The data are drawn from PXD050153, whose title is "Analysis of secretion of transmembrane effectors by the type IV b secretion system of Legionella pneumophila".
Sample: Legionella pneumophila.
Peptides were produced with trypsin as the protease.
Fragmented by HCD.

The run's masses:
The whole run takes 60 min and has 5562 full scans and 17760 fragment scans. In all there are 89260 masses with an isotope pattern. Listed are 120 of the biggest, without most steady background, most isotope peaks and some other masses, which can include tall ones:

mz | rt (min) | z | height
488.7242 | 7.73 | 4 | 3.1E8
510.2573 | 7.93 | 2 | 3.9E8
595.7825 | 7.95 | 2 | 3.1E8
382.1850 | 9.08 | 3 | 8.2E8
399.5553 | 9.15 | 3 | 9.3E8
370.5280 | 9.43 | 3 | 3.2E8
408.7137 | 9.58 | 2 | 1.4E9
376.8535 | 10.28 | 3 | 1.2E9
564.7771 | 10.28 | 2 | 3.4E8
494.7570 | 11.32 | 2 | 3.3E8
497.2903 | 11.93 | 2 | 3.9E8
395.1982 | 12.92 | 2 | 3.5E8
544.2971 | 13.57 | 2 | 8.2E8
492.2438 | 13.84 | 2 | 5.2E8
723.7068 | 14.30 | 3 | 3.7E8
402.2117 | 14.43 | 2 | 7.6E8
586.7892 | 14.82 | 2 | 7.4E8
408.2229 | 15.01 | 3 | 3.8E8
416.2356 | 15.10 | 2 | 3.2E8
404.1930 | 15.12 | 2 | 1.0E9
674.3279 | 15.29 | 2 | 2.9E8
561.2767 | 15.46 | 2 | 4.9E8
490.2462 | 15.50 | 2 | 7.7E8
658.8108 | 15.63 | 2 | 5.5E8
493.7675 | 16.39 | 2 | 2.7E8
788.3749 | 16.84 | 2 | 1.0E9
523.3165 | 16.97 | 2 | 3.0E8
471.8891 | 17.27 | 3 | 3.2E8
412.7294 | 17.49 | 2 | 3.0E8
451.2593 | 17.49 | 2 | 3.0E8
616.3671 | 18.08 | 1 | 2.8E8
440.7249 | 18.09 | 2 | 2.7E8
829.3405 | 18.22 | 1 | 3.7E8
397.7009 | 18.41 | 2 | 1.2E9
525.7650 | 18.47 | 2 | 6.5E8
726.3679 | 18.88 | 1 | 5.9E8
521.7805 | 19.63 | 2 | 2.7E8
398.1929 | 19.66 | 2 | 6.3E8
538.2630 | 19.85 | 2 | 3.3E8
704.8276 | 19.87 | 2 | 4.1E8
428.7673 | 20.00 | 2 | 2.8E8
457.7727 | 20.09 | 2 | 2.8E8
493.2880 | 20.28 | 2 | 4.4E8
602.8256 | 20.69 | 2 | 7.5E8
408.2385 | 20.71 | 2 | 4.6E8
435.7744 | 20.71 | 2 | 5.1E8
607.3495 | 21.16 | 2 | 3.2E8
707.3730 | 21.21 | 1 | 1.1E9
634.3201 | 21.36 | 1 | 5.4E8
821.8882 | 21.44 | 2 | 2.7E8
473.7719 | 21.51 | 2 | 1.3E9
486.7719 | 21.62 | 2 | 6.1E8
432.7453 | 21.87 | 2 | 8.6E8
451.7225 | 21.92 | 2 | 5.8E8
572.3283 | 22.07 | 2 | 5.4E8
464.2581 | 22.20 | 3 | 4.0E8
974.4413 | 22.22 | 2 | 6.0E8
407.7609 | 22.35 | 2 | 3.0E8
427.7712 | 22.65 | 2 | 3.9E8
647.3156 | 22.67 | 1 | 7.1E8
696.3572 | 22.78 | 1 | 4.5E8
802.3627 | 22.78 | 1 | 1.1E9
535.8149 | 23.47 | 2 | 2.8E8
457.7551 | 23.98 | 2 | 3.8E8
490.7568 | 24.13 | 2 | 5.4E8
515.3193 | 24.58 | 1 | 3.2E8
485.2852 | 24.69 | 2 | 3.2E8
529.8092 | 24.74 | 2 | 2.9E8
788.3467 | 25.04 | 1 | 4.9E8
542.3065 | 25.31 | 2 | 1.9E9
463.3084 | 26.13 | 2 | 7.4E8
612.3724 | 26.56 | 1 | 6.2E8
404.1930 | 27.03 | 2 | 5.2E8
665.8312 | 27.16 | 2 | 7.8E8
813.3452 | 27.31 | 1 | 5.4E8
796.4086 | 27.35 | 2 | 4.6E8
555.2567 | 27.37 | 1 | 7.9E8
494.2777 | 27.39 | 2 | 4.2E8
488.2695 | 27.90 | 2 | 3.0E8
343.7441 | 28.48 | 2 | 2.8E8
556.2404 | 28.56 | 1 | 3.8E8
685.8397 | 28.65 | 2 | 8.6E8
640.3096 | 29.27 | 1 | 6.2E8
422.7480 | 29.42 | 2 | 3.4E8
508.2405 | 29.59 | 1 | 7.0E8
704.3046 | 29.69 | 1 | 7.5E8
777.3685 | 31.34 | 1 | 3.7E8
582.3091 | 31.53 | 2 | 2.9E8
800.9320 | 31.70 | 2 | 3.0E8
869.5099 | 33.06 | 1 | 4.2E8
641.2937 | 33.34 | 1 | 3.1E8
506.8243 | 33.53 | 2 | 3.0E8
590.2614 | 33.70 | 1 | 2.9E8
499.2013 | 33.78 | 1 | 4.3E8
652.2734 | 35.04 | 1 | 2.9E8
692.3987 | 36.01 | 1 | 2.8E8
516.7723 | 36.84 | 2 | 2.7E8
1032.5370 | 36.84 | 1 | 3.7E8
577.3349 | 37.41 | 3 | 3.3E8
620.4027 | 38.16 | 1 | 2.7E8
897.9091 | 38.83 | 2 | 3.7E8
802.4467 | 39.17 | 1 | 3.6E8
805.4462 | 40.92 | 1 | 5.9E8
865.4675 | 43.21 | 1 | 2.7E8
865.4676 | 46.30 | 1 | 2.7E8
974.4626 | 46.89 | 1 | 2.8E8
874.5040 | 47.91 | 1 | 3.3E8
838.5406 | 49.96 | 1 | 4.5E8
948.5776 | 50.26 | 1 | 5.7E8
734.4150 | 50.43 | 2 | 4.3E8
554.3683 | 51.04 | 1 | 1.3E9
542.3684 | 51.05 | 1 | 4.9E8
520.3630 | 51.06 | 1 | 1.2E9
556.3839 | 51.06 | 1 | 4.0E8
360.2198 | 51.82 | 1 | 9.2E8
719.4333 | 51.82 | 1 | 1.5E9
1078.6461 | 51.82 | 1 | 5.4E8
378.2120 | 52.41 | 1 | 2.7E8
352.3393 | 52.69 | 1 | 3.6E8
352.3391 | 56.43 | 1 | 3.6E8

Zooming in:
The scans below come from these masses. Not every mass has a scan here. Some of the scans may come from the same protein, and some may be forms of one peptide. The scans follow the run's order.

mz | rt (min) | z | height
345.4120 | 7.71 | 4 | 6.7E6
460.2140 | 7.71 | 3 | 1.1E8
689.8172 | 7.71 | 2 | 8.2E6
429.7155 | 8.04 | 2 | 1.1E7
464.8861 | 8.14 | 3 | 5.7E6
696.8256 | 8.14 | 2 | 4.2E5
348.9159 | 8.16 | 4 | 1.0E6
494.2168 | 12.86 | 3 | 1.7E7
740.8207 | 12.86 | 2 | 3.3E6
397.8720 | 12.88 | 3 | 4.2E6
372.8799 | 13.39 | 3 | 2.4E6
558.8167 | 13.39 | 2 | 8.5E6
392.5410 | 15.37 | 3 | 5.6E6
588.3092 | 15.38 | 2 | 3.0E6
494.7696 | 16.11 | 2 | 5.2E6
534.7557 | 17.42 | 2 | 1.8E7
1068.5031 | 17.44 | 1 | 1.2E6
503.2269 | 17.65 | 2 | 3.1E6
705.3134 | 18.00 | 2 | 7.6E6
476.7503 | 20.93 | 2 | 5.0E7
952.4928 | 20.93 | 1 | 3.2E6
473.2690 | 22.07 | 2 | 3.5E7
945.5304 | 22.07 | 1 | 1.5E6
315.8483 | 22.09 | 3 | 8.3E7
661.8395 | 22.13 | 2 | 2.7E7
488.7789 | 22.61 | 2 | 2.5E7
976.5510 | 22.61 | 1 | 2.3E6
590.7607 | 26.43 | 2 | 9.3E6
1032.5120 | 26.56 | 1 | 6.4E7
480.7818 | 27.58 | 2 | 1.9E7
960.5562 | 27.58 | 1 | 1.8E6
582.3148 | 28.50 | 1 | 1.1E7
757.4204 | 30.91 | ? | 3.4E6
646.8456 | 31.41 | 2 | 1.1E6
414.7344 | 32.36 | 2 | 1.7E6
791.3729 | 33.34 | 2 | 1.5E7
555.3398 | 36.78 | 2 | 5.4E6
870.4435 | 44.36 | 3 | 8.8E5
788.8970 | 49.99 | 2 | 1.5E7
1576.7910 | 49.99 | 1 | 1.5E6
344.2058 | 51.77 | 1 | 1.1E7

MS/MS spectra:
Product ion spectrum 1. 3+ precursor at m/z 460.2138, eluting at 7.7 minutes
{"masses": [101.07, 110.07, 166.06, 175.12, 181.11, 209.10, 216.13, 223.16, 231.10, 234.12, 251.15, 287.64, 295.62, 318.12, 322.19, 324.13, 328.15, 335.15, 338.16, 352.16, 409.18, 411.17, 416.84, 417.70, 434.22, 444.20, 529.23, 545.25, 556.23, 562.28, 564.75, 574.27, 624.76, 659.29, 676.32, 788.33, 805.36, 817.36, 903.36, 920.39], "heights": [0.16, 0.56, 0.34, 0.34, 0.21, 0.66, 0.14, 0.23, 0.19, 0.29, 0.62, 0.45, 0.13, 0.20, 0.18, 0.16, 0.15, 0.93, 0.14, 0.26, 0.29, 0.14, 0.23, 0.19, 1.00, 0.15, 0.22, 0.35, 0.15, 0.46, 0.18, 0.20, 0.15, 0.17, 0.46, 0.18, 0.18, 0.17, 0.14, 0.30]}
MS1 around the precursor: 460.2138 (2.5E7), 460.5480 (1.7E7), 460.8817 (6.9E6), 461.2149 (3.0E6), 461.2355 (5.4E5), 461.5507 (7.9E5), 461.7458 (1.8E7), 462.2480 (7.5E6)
Candidate peptides: {"LHAHDENQVC(cam)R": 0.99}
Source protein: Small ribosomal subunit protein uS17 (rpsQ, Q5ZYN4)
Annotation: 434.22 -> y3, 335.15 -> y2, 209.10 -> HA internal, 251.15 -> b2, 110.07 -> imm H, 562.28 -> y4, 676.32 -> y5, 287.64 -> b5++, 545.25 -> y4-NH3, 175.12 -> y1, 920.39 -> y7, 409.18 -> b7++, 352.16 -> b6++, 223.16 -> a2, 529.23 -> y8++, 181.11 -> HA-CO internal, 318.12 -> y2-NH3, 574.27 -> b5, 788.33 -> y6-NH3, 322.19 -> b3, 805.36 -> y6, 564.75 -> y9++, 659.29 -> y5-NH3, 817.36 -> b7, 101.07 -> imm Q, 324.13 -> AHD internal, 624.76 -> y10-NH3++, 556.23 -> y9-NH3++, 903.36 -> y7-NH3

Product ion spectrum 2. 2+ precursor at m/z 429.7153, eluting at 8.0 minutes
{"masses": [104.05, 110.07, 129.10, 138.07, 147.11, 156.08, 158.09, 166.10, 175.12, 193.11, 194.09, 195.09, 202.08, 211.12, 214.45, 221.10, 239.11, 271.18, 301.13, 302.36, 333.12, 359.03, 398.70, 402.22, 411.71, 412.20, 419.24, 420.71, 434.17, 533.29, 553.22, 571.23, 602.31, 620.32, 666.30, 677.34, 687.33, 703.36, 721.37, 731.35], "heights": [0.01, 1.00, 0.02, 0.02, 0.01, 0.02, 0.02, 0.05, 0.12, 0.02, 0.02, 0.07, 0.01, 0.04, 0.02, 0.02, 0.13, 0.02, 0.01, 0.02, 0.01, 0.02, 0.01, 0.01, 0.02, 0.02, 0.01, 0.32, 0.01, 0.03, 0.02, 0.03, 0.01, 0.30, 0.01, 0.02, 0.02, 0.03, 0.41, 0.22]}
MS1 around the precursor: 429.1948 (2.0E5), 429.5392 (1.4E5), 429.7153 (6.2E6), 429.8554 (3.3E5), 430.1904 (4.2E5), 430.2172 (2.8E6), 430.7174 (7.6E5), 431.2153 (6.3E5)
Candidate peptides: {"HTSNMIR": 0.99}
Source protein: Outer membrane protein assembly factor BamD (comL, A0A128QRY2)
Annotation: 110.07 -> imm H, 721.37 -> y6, 420.71 -> precursor-H2O++, 620.32 -> y5, 239.11 -> b2, 175.12 -> y1, 211.12 -> a2, 533.29 -> y4, 703.36 -> y6-H2O, 571.23 -> b5, 158.09 -> y1-NH3, 271.18 -> y2-NH3, 221.10 -> b2-H2O, 553.22 -> b5-H2O, 333.12 -> SNM internal, 434.17 -> TSNM internal, 602.31 -> y5-H2O, 666.30 -> b6-H2O, 402.22 -> y3-NH3, 202.08 -> SN internal, 104.05 -> imm M, 419.24 -> y3

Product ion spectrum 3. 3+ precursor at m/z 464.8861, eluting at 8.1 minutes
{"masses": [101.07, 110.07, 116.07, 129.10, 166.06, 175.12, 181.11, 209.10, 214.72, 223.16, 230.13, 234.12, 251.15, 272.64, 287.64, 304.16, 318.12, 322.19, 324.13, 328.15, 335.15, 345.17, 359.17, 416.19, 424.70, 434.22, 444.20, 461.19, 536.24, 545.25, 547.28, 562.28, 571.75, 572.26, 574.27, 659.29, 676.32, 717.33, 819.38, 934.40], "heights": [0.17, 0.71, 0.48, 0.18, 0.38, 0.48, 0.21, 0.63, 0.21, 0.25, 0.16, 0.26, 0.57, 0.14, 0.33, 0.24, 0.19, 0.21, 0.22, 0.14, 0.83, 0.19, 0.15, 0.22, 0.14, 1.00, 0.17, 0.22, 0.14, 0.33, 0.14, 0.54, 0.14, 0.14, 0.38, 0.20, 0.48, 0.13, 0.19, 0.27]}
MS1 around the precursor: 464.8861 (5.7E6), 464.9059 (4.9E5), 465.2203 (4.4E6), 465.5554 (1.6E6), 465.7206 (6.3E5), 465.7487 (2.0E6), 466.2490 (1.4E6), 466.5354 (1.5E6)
Against scan 1, the neutral mass is about 14.02 Da heavier. The peaks in common include scan 1's b3, b5, b5++, y1, y2, y3, y4 and y5. Shifted by that mass, divided by the ion's charge: that scan's b6++ to 359.17, b7++ to 416.19, y6 to 819.38, y7 to 934.40, y8++ to 536.24.
Candidate peptides: {"LHAHDE(me)NQVC(cam)R": 0.90}
Source protein: Small ribosomal subunit protein uS17 (rpsQ, Q5ZYN4)
Annotation: 434.22 -> y3, 335.15 -> y2, 110.07 -> imm H, 209.10 -> HA internal, 251.15 -> b2, 562.28 -> y4, 676.32 -> y5, 175.12 -> y1, 574.27 -> b5, 287.64 -> b5++, 545.25 -> y4-NH3, 934.40 -> y7, 223.16 -> a2, 324.13 -> AHD internal, 461.19 -> HAHD internal, 416.19 -> b7++, 181.11 -> HA-CO internal, 322.19 -> b3, 659.29 -> y5-NH3, 318.12 -> y2-NH3, 819.38 -> y6, 101.07 -> imm Q, 230.13 -> b4++, 359.17 -> b6++, 572.26 -> y9++ 13C, 536.24 -> y8++, 571.75 -> y9++, 717.33 -> b6

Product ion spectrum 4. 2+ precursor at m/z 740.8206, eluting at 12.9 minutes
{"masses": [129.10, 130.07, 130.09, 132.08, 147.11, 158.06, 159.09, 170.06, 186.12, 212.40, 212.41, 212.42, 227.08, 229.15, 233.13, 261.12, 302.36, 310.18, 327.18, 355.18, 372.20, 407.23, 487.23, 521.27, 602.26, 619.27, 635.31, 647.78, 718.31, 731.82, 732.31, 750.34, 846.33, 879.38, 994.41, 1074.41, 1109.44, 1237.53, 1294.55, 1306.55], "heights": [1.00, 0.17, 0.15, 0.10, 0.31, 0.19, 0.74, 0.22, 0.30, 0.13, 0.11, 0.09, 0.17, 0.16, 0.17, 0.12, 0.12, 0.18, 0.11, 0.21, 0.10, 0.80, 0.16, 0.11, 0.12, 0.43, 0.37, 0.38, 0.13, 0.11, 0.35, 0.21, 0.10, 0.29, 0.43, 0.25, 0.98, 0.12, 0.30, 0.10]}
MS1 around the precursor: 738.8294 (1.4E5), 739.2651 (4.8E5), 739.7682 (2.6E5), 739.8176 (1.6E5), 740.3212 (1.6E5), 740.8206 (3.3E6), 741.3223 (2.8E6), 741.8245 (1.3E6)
Candidate peptides: {"WGKDDEDNNPYK": 0.99}
Source protein: Outer membrane protein assembly factor BamD (comL, A0A128QRY2)
Annotation: 129.10 -> y1-H2O, 1109.44 -> y9, 407.23 -> y3, 159.09 -> imm W, 619.27 -> y10++, 994.41 -> y8, 647.78 -> y11++, 635.31 -> y5, 732.31 -> precursor-NH3++, 147.11 -> y1, 1294.55 -> y11, 186.12 -> GK internal, 879.38 -> y7, 1074.41 -> b9, 355.18 -> b3-NH3, 750.34 -> y6, 310.18 -> y2, 233.13 -> PY-CO internal, 487.23 -> b4, 130.09 -> y1-NH3, 261.12 -> PY internal, 1237.53 -> y10, 602.26 -> b5, 521.27 -> y4, 731.82 -> precursor-H2O++, 846.33 -> b7, 372.20 -> b3

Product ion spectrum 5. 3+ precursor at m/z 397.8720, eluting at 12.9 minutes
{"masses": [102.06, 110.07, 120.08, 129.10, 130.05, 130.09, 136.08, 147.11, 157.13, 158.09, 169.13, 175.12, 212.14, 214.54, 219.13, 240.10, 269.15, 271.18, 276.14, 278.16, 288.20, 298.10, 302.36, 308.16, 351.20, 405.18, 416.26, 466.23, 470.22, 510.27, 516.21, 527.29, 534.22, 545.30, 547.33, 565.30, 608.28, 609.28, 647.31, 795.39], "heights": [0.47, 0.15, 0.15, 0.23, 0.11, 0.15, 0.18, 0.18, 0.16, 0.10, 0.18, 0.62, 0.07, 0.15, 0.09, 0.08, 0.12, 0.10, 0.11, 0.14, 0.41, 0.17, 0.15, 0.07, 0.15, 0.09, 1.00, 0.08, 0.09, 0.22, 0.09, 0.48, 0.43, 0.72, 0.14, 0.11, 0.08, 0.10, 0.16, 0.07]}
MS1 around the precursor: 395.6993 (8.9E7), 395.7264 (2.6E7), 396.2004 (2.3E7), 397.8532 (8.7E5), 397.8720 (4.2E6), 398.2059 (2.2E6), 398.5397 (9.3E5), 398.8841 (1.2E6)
Candidate peptides: {"M(ox)KEELEQIR": 0.99}
Source protein: Dot/Icm T4SS effector RavY (ravY, A0AAN5PEV5)
Annotation: 416.26 -> y3, 545.30 -> y4, 175.12 -> y1, 527.29 -> y4-H2O, 102.06 -> imm E, 534.22 -> b4, 288.20 -> y2, 647.31 -> b5, 276.14 -> b2, 158.09 -> y1-NH3, 271.18 -> y2-NH3, 405.18 -> b3, 470.22 -> b4-CH4SO, 516.21 -> b4-H2O, 212.14 -> b2-CH4SO

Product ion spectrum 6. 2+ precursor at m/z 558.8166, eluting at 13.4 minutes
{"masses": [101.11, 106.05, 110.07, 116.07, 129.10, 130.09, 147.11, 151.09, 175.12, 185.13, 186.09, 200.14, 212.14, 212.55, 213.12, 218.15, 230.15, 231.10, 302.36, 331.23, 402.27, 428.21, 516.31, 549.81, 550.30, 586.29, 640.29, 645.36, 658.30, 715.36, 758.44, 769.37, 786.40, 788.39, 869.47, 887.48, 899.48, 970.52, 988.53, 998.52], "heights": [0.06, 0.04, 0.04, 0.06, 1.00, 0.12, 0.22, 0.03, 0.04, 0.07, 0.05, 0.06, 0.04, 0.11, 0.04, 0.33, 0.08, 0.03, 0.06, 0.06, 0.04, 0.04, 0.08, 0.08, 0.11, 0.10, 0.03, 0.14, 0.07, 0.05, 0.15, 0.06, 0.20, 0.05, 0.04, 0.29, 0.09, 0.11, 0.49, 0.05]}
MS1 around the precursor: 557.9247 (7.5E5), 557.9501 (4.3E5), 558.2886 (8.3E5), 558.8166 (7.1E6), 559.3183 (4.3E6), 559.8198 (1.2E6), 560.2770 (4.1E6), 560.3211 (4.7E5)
Candidate peptides: {"KTEIENAIAK": 0.99}
Source protein: Dot/Icm T4SS effector RavY (ravY, A0AAN5PEV5)
Annotation: 129.10 -> y1-H2O, 988.53 -> y9, 218.15 -> y2, 887.48 -> y8, 147.11 -> y1, 786.40 -> b7, 758.44 -> y7, 645.36 -> y6, 130.09 -> y1-NH3, 970.52 -> b9, 550.30 -> precursor-NH3++, 899.48 -> b8, 549.81 -> precursor-H2O++, 230.15 -> b2, 516.31 -> y5, 185.13 -> AI internal, 769.37 -> b7-NH3, 331.23 -> y3, 101.11 -> a1, 200.14 -> y2-H2O, 715.36 -> b6, 186.09 -> NA internal, 212.14 -> b2-H2O, 213.12 -> b2-NH3, 402.27 -> y4, 428.21 -> IENA internal, 869.47 -> y8-H2O, 231.10 -> TE internal

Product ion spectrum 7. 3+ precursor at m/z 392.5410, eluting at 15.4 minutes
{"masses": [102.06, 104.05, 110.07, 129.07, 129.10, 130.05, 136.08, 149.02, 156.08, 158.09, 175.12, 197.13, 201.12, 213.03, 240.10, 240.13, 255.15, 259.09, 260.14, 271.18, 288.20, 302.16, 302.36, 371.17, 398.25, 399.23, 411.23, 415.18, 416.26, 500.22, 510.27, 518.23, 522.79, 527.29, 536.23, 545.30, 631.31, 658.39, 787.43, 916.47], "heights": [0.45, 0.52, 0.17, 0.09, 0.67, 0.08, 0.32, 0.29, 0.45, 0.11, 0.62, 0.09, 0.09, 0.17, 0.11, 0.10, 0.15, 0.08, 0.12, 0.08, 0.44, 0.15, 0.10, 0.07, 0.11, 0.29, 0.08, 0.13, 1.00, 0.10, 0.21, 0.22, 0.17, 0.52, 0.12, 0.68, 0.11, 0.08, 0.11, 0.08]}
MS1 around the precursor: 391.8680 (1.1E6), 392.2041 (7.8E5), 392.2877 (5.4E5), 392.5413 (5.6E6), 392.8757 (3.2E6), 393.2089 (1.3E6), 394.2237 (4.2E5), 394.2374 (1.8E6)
Compared with scan 5, the neutral mass is about 15.99 Da lighter. Shared peaks include that scan's y1, y2, y3 and y4. Shifted by that mass: scan 5's b2 to 260.14, b4 to 518.23, b5 to 631.31.
Candidate peptides: {"MKEELEQIR": 0.99}
Source protein: Dot/Icm T4SS effector RavY (ravY, A0AAN5PEV5)
Annotation: 416.26 -> y3, 545.30 -> y4, 175.12 -> y1, 104.05 -> imm M, 527.29 -> y4-H2O, 102.06 -> imm E, 288.20 -> y2, 399.23 -> y3-NH3, 518.23 -> b4, 522.79 -> y8++, 260.14 -> b2, 158.09 -> y1-NH3, 787.43 -> y6, 398.25 -> y3-H2O, 631.31 -> b5, 500.22 -> b4-H2O, 271.18 -> y2-NH3, 916.47 -> y7, 259.09 -> EE internal, 658.39 -> y5, 371.17 -> b3-H2O

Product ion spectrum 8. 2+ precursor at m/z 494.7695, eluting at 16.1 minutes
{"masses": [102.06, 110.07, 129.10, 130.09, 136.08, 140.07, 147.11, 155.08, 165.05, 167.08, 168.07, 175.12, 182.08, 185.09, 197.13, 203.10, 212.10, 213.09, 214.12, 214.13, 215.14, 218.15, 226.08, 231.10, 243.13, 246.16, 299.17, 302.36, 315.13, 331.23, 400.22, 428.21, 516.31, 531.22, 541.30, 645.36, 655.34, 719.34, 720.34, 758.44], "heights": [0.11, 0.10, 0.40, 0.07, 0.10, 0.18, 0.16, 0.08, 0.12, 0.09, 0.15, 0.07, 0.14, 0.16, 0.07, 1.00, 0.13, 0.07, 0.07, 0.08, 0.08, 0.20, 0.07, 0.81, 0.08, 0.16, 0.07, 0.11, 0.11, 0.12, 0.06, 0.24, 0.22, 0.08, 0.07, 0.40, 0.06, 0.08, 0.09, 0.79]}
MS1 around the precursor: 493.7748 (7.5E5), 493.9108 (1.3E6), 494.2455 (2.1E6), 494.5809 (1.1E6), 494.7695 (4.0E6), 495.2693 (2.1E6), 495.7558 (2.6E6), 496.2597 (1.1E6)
Against scan 6, the neutral mass is about 128.09 Da lighter. Recurring here: that scan's y1, y2, y3, y5, y6 and y7.
Candidate peptides: {"TEIENAIAK": 0.99}
Source protein: Dot/Icm T4SS effector RavY (ravY, A0AAN5PEV5)
Annotation: 203.10 -> a2, 231.10 -> b2, 758.44 -> y7, 129.10 -> y1-H2O, 645.36 -> y6, 428.21 -> IENA internal, 516.31 -> y5, 218.15 -> y2, 147.11 -> y1, 331.23 -> y3, 315.13 -> ENA internal, 102.06 -> imm E, 215.14 -> EI-CO internal, 243.13 -> EI internal, 299.17 -> NAI internal, 130.09 -> y1-NH3, 213.09 -> b2-H2O

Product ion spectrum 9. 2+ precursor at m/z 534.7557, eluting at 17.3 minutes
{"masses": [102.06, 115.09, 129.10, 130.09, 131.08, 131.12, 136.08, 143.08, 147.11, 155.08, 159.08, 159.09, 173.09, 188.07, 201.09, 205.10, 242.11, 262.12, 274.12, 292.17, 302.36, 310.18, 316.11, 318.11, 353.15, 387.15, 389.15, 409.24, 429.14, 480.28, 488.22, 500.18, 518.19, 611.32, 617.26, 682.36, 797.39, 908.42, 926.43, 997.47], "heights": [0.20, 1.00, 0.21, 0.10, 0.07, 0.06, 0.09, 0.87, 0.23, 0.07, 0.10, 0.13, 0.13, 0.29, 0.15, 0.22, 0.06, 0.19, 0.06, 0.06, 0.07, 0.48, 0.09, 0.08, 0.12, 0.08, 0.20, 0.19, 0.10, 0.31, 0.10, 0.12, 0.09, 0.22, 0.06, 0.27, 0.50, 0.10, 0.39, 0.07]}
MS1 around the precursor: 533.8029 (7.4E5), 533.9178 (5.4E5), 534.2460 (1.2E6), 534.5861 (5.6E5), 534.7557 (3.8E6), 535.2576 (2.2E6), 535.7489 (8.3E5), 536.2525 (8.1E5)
Candidate peptides: {"AAEDAMAVYK": 0.99}
Source protein: Outer membrane protein assembly factor BamD (comL, A0A128QRY2)
Annotation: 115.09 -> a2, 143.08 -> b2, 797.39 -> y7, 310.18 -> y2, 926.43 -> y8, 480.28 -> y4, 682.36 -> y6, 147.11 -> y1, 611.32 -> y5, 129.10 -> y1-H2O, 102.06 -> imm E, 389.15 -> DAMA internal, 409.24 -> y3, 201.09 -> AE internal, 173.09 -> AE-CO internal, 130.09 -> y1-NH3, 908.42 -> y8-H2O, 316.11 -> AED internal, 136.08 -> imm Y, 318.11 -> DAM internal, 387.15 -> b4, 997.47 -> y9, 292.17 -> y2-H2O, 274.12 -> AMA internal

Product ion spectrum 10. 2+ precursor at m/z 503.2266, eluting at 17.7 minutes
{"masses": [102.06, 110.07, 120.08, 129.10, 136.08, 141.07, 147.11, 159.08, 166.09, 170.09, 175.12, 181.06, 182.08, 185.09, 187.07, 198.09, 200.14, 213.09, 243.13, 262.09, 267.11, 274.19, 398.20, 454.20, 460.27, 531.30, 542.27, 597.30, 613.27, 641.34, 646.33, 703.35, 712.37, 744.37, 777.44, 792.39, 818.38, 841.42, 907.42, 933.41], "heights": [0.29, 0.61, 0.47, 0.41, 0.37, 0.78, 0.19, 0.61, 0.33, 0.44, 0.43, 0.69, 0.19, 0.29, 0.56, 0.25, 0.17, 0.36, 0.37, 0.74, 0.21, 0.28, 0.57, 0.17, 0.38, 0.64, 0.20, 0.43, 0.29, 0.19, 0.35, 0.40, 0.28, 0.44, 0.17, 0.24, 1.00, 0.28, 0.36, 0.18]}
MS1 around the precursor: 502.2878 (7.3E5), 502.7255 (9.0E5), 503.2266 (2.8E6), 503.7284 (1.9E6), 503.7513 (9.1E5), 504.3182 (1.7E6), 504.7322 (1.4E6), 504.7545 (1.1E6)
Candidate peptides: {"NM(ox)FAQHEL": 0.60, "anything else": 0.40}
Source protein: Outer membrane protein assembly factor BamD (comL, A0A128QRY2), if the peptide is right
Annotation: 262.09 -> b2, 110.07 -> imm H, 398.20 -> y3, 120.08 -> imm F, 744.37 -> y6, 597.30 -> y5, 243.13 -> y2-H2O, 102.06 -> imm E, 198.09 -> b2-CH4SO

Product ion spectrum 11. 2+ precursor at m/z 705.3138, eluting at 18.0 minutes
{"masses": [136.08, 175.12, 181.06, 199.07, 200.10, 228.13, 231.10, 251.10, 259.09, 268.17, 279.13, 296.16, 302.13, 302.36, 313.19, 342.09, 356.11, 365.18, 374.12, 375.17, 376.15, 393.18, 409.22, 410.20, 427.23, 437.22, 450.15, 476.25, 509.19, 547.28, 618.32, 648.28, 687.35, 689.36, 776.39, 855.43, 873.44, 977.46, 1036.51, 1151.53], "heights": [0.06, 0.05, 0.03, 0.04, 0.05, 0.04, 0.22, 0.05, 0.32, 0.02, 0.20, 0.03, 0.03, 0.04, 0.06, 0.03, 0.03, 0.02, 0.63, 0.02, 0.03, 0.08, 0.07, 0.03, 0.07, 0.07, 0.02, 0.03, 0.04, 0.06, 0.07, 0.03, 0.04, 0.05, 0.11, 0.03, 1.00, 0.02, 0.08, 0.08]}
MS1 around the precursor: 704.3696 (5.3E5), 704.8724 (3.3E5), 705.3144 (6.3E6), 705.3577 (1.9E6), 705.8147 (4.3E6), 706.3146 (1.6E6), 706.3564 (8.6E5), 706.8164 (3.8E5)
Candidate peptides: none found

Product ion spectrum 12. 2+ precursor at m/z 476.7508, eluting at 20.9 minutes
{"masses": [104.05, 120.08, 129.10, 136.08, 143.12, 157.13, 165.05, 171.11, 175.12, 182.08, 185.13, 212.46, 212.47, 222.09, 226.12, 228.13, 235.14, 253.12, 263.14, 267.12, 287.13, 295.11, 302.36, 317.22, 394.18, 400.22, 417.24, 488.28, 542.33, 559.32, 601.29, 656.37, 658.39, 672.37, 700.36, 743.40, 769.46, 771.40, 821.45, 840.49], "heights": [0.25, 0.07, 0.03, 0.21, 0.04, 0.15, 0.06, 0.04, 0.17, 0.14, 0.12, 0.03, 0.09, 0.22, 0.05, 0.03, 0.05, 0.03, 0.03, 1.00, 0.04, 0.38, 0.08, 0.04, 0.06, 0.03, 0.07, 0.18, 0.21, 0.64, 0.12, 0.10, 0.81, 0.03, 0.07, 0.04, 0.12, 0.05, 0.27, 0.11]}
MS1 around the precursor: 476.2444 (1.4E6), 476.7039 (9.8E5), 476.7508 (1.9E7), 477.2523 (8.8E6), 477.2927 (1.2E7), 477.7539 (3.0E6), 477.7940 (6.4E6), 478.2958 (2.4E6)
Candidate peptides: {"MYVAAIER": 0.99}
Source protein: Outer membrane protein assembly factor BamD (comL, A0A128QRY2)
Annotation: 267.12 -> a2, 658.39 -> y6, 559.32 -> y5, 295.11 -> b2, 821.45 -> y7, 104.05 -> imm M, 136.08 -> imm Y, 488.28 -> y4, 175.12 -> y1, 157.13 -> AI-CO internal, 185.13 -> AI internal, 417.24 -> y3, 394.18 -> b3, 235.14 -> YV-CO internal, 171.11 -> VA internal, 287.13 -> y2-NH3, 143.12 -> VA-CO internal, 263.14 -> YV internal, 400.22 -> y3-NH3

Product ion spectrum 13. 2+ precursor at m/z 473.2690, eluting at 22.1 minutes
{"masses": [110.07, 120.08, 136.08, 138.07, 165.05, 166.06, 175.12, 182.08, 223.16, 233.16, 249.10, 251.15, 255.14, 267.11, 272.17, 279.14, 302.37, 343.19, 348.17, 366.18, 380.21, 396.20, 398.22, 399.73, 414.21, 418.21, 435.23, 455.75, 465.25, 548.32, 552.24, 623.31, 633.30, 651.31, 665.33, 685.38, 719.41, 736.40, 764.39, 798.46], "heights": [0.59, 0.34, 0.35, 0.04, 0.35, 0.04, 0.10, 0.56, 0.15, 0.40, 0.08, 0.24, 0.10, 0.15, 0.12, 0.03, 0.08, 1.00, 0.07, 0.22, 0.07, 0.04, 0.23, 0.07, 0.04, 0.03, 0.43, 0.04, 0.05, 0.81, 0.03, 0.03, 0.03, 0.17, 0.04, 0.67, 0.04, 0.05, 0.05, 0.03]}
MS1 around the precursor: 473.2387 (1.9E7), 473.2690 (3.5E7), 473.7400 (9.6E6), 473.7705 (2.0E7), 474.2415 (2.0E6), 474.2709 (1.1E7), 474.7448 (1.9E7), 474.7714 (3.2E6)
Candidate peptides: {"FIHLYPR": 0.99}
Source protein: Outer membrane protein assembly factor BamD (comL, A0A128QRY2)
Annotation: 343.19 -> y5++, 548.32 -> y4, 685.38 -> y5, 110.07 -> imm H, 435.23 -> y3, 233.16 -> a2, 136.08 -> imm Y, 120.08 -> imm F, 251.15 -> IH internal, 398.22 -> b3, 223.16 -> IH-CO internal, 272.17 -> y2, 175.12 -> y1, 255.14 -> y2-NH3, 399.73 -> y6++, 380.21 -> b3-H2O, 414.21 -> HLY internal, 798.46 -> y6, 418.21 -> y3-NH3

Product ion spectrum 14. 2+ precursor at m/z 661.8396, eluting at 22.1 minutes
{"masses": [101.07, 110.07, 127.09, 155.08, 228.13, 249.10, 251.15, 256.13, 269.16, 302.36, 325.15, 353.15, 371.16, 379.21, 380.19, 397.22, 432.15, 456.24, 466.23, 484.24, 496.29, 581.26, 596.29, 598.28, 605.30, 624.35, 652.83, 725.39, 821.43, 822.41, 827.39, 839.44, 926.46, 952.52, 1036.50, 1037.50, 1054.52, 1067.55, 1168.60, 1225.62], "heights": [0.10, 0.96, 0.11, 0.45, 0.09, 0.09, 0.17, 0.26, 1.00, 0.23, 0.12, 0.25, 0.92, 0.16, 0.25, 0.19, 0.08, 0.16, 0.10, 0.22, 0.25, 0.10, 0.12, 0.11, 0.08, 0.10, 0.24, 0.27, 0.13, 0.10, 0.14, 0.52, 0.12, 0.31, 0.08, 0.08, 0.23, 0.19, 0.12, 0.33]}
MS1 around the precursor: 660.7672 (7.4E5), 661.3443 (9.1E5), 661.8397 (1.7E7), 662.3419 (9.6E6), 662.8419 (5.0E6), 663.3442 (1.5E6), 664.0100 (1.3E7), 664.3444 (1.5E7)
Candidate peptides: unidentified

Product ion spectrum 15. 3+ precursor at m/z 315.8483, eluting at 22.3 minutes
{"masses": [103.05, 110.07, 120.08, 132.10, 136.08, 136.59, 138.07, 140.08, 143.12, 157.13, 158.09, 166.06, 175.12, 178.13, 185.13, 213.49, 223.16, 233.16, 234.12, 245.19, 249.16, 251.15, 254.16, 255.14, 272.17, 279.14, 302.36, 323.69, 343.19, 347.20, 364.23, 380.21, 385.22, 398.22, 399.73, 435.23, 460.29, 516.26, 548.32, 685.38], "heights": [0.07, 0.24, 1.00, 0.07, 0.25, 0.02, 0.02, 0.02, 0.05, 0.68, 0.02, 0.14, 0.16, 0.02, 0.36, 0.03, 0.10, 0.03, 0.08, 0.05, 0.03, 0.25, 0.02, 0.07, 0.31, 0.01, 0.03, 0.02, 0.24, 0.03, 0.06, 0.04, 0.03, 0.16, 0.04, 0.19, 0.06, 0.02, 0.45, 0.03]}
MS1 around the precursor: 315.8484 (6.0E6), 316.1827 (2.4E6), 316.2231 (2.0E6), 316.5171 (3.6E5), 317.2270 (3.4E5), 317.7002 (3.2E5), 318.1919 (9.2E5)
The same neutral mass as scan 13, at another charge and at about the same time. Recurring here: scan 13's b3, y1, y2, y3, y4, y5, y5++ and y6++.
Candidate peptides: {"FIHLYPR": 0.99}
Source protein: Outer membrane protein assembly factor BamD (comL, A0A128QRY2)
Annotation: 120.08 -> imm F, 548.32 -> y4, 272.17 -> y2, 251.15 -> IH internal, 136.08 -> imm Y, 343.19 -> y5++, 110.07 -> imm H, 435.23 -> y3, 175.12 -> y1, 398.22 -> b3, 223.16 -> IH-CO internal, 255.14 -> y2-NH3, 364.23 -> IHL internal, 399.73 -> y6++, 380.21 -> b3-H2O, 685.38 -> y5, 233.16 -> a2, 254.16 -> y2-H2O, 136.59 -> y2++, 158.09 -> y1-NH3

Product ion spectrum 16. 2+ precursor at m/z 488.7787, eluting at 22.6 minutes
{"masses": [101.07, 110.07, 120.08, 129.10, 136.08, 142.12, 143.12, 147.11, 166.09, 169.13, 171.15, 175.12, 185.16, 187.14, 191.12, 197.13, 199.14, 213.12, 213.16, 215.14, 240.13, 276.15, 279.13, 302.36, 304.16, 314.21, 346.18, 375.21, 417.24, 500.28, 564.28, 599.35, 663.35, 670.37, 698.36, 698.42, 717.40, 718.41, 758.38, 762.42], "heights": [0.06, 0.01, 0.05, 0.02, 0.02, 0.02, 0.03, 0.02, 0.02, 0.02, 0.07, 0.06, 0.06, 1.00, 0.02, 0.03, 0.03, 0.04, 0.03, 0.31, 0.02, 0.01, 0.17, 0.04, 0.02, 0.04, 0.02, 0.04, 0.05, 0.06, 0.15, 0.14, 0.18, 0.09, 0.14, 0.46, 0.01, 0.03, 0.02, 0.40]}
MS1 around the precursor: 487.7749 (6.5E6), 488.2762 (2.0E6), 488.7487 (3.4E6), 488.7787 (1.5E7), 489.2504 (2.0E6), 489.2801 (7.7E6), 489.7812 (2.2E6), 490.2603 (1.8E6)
Candidate peptides: {"TIVVM(ox)IER": 0.99}
Source protein: Small ribosomal subunit protein uS17 (rpsQ, Q5ZYN4)
Annotation: 187.14 -> a2, 698.42 -> y6-CH4SO, 762.42 -> y6, 215.14 -> b2, 663.35 -> y5, 564.28 -> y4, 599.35 -> y5-CH4SO, 171.15 -> VV-CO internal, 175.12 -> y1, 500.28 -> y4-CH4SO, 185.16 -> IV-CO internal, 417.24 -> y3, 314.21 -> b3, 213.16 -> IV internal, 197.13 -> b2-H2O, 199.14 -> VV internal, 304.16 -> y2, 346.18 -> VVM(ox) internal

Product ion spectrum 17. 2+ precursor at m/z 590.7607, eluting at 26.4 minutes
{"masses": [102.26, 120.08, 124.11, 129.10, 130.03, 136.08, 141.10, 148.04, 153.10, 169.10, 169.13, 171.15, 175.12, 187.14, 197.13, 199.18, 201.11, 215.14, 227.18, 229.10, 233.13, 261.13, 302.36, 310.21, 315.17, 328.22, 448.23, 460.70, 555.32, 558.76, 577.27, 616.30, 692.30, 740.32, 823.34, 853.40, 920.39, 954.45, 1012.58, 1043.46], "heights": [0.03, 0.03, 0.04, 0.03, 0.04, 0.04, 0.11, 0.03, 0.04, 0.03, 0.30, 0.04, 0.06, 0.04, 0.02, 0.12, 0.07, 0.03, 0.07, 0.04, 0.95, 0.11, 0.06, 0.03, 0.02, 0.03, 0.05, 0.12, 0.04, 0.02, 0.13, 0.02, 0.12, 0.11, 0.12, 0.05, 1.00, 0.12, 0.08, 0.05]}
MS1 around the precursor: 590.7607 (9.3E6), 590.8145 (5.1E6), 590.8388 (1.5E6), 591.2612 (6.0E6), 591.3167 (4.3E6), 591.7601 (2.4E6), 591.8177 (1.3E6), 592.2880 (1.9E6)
Candidate peptides: {"M(ox)LPMDESWR": 0.99}
Source protein: Outer membrane protein assembly factor BamD (comL, A0A128QRY2)
Annotation: 920.39 -> y7, 233.13 -> a2, 577.27 -> y4, 692.30 -> y5, 823.34 -> y6, 460.70 -> y7++, 261.13 -> b2, 201.11 -> PM-CO internal, 175.12 -> y1, 448.23 -> y3, 229.10 -> PM internal, 558.76 -> precursor-CH4SO++, 197.13 -> b2-CH4SO

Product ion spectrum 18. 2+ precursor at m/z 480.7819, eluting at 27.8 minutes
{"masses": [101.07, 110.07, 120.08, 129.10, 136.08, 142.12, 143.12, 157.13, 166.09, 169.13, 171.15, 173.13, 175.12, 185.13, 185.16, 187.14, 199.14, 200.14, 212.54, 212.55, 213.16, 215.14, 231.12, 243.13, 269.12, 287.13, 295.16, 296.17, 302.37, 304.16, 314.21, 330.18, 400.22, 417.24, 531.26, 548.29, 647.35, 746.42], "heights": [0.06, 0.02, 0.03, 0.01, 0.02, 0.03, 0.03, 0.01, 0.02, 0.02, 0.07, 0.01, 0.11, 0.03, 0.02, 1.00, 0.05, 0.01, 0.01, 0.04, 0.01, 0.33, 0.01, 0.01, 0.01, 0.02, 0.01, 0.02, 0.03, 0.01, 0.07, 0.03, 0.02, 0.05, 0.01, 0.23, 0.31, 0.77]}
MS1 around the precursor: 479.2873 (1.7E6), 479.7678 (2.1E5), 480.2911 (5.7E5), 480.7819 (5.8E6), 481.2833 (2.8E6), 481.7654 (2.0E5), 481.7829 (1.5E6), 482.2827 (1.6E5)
Compared with scan 16, the neutral mass is about 15.99 Da lighter. Recurring here: that scan's b2, b3, y1, y2 and y3. Shifted by that mass: that scan's y4 to 548.29, y5 to 647.35, y6 to 746.42.
Candidate peptides: {"TIVVMIER": 0.99}
Source protein: Small ribosomal subunit protein uS17 (rpsQ, Q5ZYN4)
Annotation: 187.14 -> a2, 746.42 -> y6, 215.14 -> b2, 647.35 -> y5, 548.29 -> y4, 175.12 -> y1, 171.15 -> VV-CO internal, 314.21 -> b3, 199.14 -> VV internal, 417.24 -> y3, 330.18 -> VVM internal, 287.13 -> y2-NH3, 400.22 -> y3-NH3, 185.16 -> IV-CO internal, 304.16 -> y2, 231.12 -> VM internal, 531.26 -> y4-NH3, 243.13 -> IE internal, 213.16 -> IV internal

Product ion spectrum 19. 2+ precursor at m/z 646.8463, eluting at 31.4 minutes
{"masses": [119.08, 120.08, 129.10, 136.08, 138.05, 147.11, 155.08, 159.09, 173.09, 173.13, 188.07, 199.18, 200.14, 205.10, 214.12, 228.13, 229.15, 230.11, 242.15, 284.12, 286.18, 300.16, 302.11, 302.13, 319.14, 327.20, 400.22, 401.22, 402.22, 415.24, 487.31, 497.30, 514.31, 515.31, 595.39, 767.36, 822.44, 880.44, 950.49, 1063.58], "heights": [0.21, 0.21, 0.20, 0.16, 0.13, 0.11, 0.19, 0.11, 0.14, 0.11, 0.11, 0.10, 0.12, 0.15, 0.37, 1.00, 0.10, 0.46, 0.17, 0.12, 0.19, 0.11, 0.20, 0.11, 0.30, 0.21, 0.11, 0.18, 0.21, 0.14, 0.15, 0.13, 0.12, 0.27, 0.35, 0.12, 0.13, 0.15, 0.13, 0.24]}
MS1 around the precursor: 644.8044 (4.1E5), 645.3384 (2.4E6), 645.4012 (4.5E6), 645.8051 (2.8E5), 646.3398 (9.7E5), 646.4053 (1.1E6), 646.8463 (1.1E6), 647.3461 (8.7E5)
Candidate peptides: {"TQLQEFLQASK": 0.85, "anything else": 0.15}
Source protein: Ribonuclease 3 (rnc, Q5ZUD5)
Annotation: 230.11 -> b2, 1063.58 -> y9, 120.08 -> imm F, 129.10 -> y1-H2O, 822.44 -> y7, 950.49 -> y8, 147.11 -> y1

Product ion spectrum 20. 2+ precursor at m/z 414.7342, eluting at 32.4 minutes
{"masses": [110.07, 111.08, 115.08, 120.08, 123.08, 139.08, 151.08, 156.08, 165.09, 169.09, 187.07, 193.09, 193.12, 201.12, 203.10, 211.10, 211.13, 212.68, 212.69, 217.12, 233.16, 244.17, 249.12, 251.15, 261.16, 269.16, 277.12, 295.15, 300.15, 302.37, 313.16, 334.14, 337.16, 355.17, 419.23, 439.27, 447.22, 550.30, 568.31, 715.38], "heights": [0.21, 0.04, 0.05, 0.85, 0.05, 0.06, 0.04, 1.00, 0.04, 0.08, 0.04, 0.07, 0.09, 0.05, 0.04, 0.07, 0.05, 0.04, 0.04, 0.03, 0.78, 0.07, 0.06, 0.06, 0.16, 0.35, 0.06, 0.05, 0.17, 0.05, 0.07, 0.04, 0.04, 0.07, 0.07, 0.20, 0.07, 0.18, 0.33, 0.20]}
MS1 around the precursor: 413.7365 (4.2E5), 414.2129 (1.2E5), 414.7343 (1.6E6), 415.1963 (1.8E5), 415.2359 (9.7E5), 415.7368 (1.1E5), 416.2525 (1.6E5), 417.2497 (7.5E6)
Candidate peptides: {"LFEGIIH": 0.99}
Source protein: Dot/Icm T4SS effector RavY (ravY, A0AAN5PEV5)
Annotation: 156.08 -> y1, 120.08 -> imm F, 233.16 -> a2, 269.16 -> y2, 568.31 -> y5, 110.07 -> imm H, 439.27 -> y4, 715.38 -> y6, 550.30 -> y5-H2O, 300.15 -> EGI internal, 261.16 -> b2, 447.22 -> b4, 419.23 -> a4, 249.12 -> FE-CO internal, 277.12 -> FE internal, 251.15 -> y2-H2O, 334.14 -> FEG internal, 187.07 -> EG internal

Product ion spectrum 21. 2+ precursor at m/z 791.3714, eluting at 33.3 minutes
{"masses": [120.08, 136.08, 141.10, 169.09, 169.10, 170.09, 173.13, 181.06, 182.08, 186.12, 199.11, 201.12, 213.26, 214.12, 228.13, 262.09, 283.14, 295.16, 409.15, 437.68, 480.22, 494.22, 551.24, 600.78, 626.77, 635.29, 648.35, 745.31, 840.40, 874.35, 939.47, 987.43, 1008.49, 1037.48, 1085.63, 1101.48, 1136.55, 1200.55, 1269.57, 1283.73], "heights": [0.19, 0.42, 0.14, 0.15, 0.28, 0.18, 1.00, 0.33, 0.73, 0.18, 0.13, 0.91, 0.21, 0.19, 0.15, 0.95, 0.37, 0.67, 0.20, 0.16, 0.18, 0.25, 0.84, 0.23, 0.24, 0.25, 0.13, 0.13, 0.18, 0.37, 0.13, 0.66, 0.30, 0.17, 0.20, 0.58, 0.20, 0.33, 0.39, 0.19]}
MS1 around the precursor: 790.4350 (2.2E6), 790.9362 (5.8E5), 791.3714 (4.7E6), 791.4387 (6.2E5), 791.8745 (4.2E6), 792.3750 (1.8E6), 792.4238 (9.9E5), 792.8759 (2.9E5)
Candidate peptides: {"NM(ox)FAQHELNVSLY": 0.99}
Source protein: Outer membrane protein assembly factor BamD (comL, A0A128QRY2)
Annotation: 173.13 -> SL-CO internal, 262.09 -> b2, 201.12 -> SL internal, 551.24 -> b9++, 182.08 -> y1, 295.16 -> y2, 987.43 -> b8, 1101.48 -> b9, 136.08 -> imm Y, 1269.57 -> b11-H2O, 874.35 -> b7, 1200.55 -> b10, 635.29 -> b11-H2O++, 494.22 -> b8++, 600.78 -> b10++, 409.15 -> b3, 1136.55 -> b10-CH4SO, 214.12 -> NV internal, 120.08 -> imm F, 186.12 -> NV-CO internal, 1037.48 -> b9-CH4SO, 437.68 -> b7++, 228.13 -> LN internal, 745.31 -> b6

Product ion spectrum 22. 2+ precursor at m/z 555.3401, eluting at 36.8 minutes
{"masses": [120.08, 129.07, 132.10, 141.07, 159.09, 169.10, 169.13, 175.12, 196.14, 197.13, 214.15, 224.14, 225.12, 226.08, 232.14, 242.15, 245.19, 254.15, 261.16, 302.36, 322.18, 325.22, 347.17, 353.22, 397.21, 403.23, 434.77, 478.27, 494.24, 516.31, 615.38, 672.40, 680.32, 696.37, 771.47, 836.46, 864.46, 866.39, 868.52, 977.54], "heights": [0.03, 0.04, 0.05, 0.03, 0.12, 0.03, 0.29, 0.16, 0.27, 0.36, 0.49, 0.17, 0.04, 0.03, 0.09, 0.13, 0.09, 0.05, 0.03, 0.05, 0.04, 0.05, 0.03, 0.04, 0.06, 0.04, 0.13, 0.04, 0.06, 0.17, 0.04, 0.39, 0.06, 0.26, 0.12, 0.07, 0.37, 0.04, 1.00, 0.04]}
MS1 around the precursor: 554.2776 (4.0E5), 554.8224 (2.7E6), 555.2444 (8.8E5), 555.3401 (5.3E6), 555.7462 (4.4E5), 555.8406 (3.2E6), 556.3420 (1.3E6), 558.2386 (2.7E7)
Candidate peptides: {"QLPVGVLLDR": 0.99}
Source protein: Lysosomal dipeptide transporter MFSD1 (C3928_03930, A0A2S6F3D6)
Annotation: 868.52 -> y8, 214.15 -> a2, 672.40 -> y6, 197.13 -> PV internal, 169.13 -> PV-CO internal, 516.31 -> y4, 224.14 -> b2-H2O, 175.12 -> y1, 434.77 -> y8++, 242.15 -> b2, 771.47 -> y7, 254.15 -> PVG internal, 353.22 -> PVGV internal, 403.23 -> y3, 615.38 -> y5, 322.18 -> b3-NH3, 225.12 -> b2-NH3, 478.27 -> b5-NH3

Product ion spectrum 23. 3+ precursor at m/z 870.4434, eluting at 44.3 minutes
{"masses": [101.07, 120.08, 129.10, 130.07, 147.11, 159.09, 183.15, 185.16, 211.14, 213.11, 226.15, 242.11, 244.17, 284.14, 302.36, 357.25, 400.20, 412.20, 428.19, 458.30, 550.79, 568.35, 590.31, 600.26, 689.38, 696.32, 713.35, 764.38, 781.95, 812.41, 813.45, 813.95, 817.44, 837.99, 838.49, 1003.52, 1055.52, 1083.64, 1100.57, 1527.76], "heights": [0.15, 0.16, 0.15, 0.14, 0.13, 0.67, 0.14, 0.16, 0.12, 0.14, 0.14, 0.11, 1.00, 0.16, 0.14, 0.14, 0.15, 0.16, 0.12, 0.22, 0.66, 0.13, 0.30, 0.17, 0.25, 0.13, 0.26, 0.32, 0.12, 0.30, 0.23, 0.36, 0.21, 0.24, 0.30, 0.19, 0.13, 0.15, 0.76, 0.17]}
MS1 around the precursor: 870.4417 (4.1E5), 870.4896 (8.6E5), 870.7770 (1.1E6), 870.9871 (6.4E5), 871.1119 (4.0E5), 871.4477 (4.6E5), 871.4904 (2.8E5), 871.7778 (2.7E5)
Candidate peptides: {"ADEVLNADLNAYMDARAAIMSLLK selected as M+1": 0.40, "FEFWLTPAM(ox)SANGGLIKENEIPK selected as M+1": 0.20, "anything else": 0.40}
Source protein: a variant or close relative of Dot/Icm T4SS effector RavY (ravY, A0AAN5PEV5), if the peptide is right
Annotation (top candidate): 713.35 -> b7, 129.10 -> y1-H2O, 696.32 -> b7-NH3, 1055.52 -> b10, 147.11 -> y1

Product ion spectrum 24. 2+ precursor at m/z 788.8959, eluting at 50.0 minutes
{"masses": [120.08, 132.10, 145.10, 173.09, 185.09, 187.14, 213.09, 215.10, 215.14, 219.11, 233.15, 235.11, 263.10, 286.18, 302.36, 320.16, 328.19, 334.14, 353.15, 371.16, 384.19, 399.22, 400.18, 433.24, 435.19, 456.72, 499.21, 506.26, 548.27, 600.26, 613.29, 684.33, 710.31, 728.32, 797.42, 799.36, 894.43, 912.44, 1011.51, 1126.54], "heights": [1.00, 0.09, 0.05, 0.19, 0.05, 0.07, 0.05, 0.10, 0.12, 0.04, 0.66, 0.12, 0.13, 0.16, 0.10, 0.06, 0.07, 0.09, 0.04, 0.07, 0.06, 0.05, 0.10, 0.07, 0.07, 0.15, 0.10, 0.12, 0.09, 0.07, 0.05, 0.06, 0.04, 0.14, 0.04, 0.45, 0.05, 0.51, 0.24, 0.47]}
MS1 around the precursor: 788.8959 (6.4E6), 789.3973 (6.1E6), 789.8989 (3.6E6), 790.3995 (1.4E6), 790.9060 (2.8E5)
Candidate peptides: {"DPGTQTQALVDFATL": 0.98}
Source protein: Outer membrane protein assembly factor BamD (comL, A0A128QRY2)
Annotation: 120.08 -> imm F, 233.15 -> y2, 912.44 -> b9, 1126.54 -> b11, 799.36 -> b8, 1011.51 -> b10, 173.09 -> AT internal, 286.18 -> y3-H2O, 728.32 -> b7, 263.10 -> DF internal, 215.14 -> y2-H2O, 235.11 -> DF-CO internal, 215.10 -> VD internal, 499.21 -> b5, 548.27 -> y5-H2O, 334.14 -> DFA internal, 132.10 -> y1, 435.19 -> DFAT internal, 433.24 -> y4-H2O, 600.26 -> b6, 328.19 -> LVD internal, 371.16 -> b4, 384.19 -> PGTQ internal, 320.16 -> FAT internal, 145.10 -> AT-CO internal, 185.09 -> a2, 213.09 -> b2, 894.43 -> b9-H2O, 613.29 -> PGTQTQ internal, 399.22 -> ALVD internal, 353.15 -> b4-H2O, 219.11 -> FA internal, 710.31 -> b7-H2O

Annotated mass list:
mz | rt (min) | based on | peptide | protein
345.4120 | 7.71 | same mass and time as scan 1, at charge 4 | LHAHDENQVC(cam)R | rpsQ
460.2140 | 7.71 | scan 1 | LHAHDENQVC(cam)R | rpsQ
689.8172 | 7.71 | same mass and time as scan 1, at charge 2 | LHAHDENQVC(cam)R | rpsQ
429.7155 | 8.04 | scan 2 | HTSNMIR | comL
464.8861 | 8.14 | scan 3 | LHAHDE(me)NQVC(cam)R | rpsQ
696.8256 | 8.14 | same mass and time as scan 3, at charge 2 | LHAHDE(me)NQVC(cam)R | rpsQ
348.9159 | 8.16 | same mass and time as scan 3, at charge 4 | LHAHDE(me)NQVC(cam)R | rpsQ
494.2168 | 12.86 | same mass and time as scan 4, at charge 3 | WGKDDEDNNPYK | comL
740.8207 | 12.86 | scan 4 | WGKDDEDNNPYK | comL
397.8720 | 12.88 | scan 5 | M(ox)KEELEQIR | ravY
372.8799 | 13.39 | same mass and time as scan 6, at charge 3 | KTEIENAIAK | ravY
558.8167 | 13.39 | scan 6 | KTEIENAIAK | ravY
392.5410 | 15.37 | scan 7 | MKEELEQIR | ravY
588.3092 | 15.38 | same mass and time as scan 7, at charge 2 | MKEELEQIR | ravY
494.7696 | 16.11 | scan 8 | TEIENAIAK | ravY
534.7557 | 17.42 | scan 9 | AAEDAMAVYK | comL
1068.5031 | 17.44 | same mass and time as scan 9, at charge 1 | AAEDAMAVYK | comL
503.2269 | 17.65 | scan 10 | NM(ox)FAQHEL (uncertain) | comL, if the peptide is right
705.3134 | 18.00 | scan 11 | no label | -
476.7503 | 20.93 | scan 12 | MYVAAIER | comL
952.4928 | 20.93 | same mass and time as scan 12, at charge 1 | MYVAAIER | comL
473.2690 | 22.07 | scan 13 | FIHLYPR | comL
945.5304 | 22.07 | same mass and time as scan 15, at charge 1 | FIHLYPR | comL
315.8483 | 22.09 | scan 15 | FIHLYPR | comL
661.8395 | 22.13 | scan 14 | no label | -
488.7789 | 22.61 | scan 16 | TIVVM(ox)IER | rpsQ
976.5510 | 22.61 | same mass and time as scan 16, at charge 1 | TIVVM(ox)IER | rpsQ
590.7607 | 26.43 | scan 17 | M(ox)LPMDESWR | comL
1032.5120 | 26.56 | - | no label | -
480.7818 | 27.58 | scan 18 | TIVVMIER | rpsQ
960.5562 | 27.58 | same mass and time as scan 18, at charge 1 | TIVVMIER | rpsQ
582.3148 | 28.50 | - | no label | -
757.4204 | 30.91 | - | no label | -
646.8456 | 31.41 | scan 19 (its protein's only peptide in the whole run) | TQLQEFLQASK | rnc (rests on one peptide)
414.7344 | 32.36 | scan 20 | LFEGIIH | ravY
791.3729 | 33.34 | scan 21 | NM(ox)FAQHELNVSLY | comL
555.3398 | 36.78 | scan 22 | QLPVGVLLDR | Lysosomal dipeptide transporter MFSD1 (A0A2S6F3D6)
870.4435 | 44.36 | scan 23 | ADEVLNADLNAYMDARAAIMSLLK selected as M+1 (only a guess) | a variant or close relative of ravY, if the peptide is right
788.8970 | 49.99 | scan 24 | DPGTQTQALVDFATL | comL
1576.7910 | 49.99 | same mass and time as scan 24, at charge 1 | DPGTQTQALVDFATL | comL
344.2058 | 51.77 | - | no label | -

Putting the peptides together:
- Scans 1, 3, 16 and 18: 2 peptides of Small ribosomal subunit protein uS17 (rpsQ, Q5ZYN4). These scans cover residues 24-31 and 48-58 of its 84 residues.
- Scans 2, 4, 9, 12, 13, 15, 17, 21 and 24: 8 peptides of Outer membrane protein assembly factor BamD (comL, A0A128QRY2). These scans cover residues 22-33, 100-106, 132-155, 177-189, 195-202, 235-244 and 248-254 of its 257 residues. Scan 10 may belong here too.
- Scans 5, 6, 7, 8 and 20: 4 peptides of Dot/Icm T4SS effector RavY (ravY, A0AAN5PEV5). These scans cover residues 13-31 and 182-188 of its 248 residues. Scan 23 may belong here too.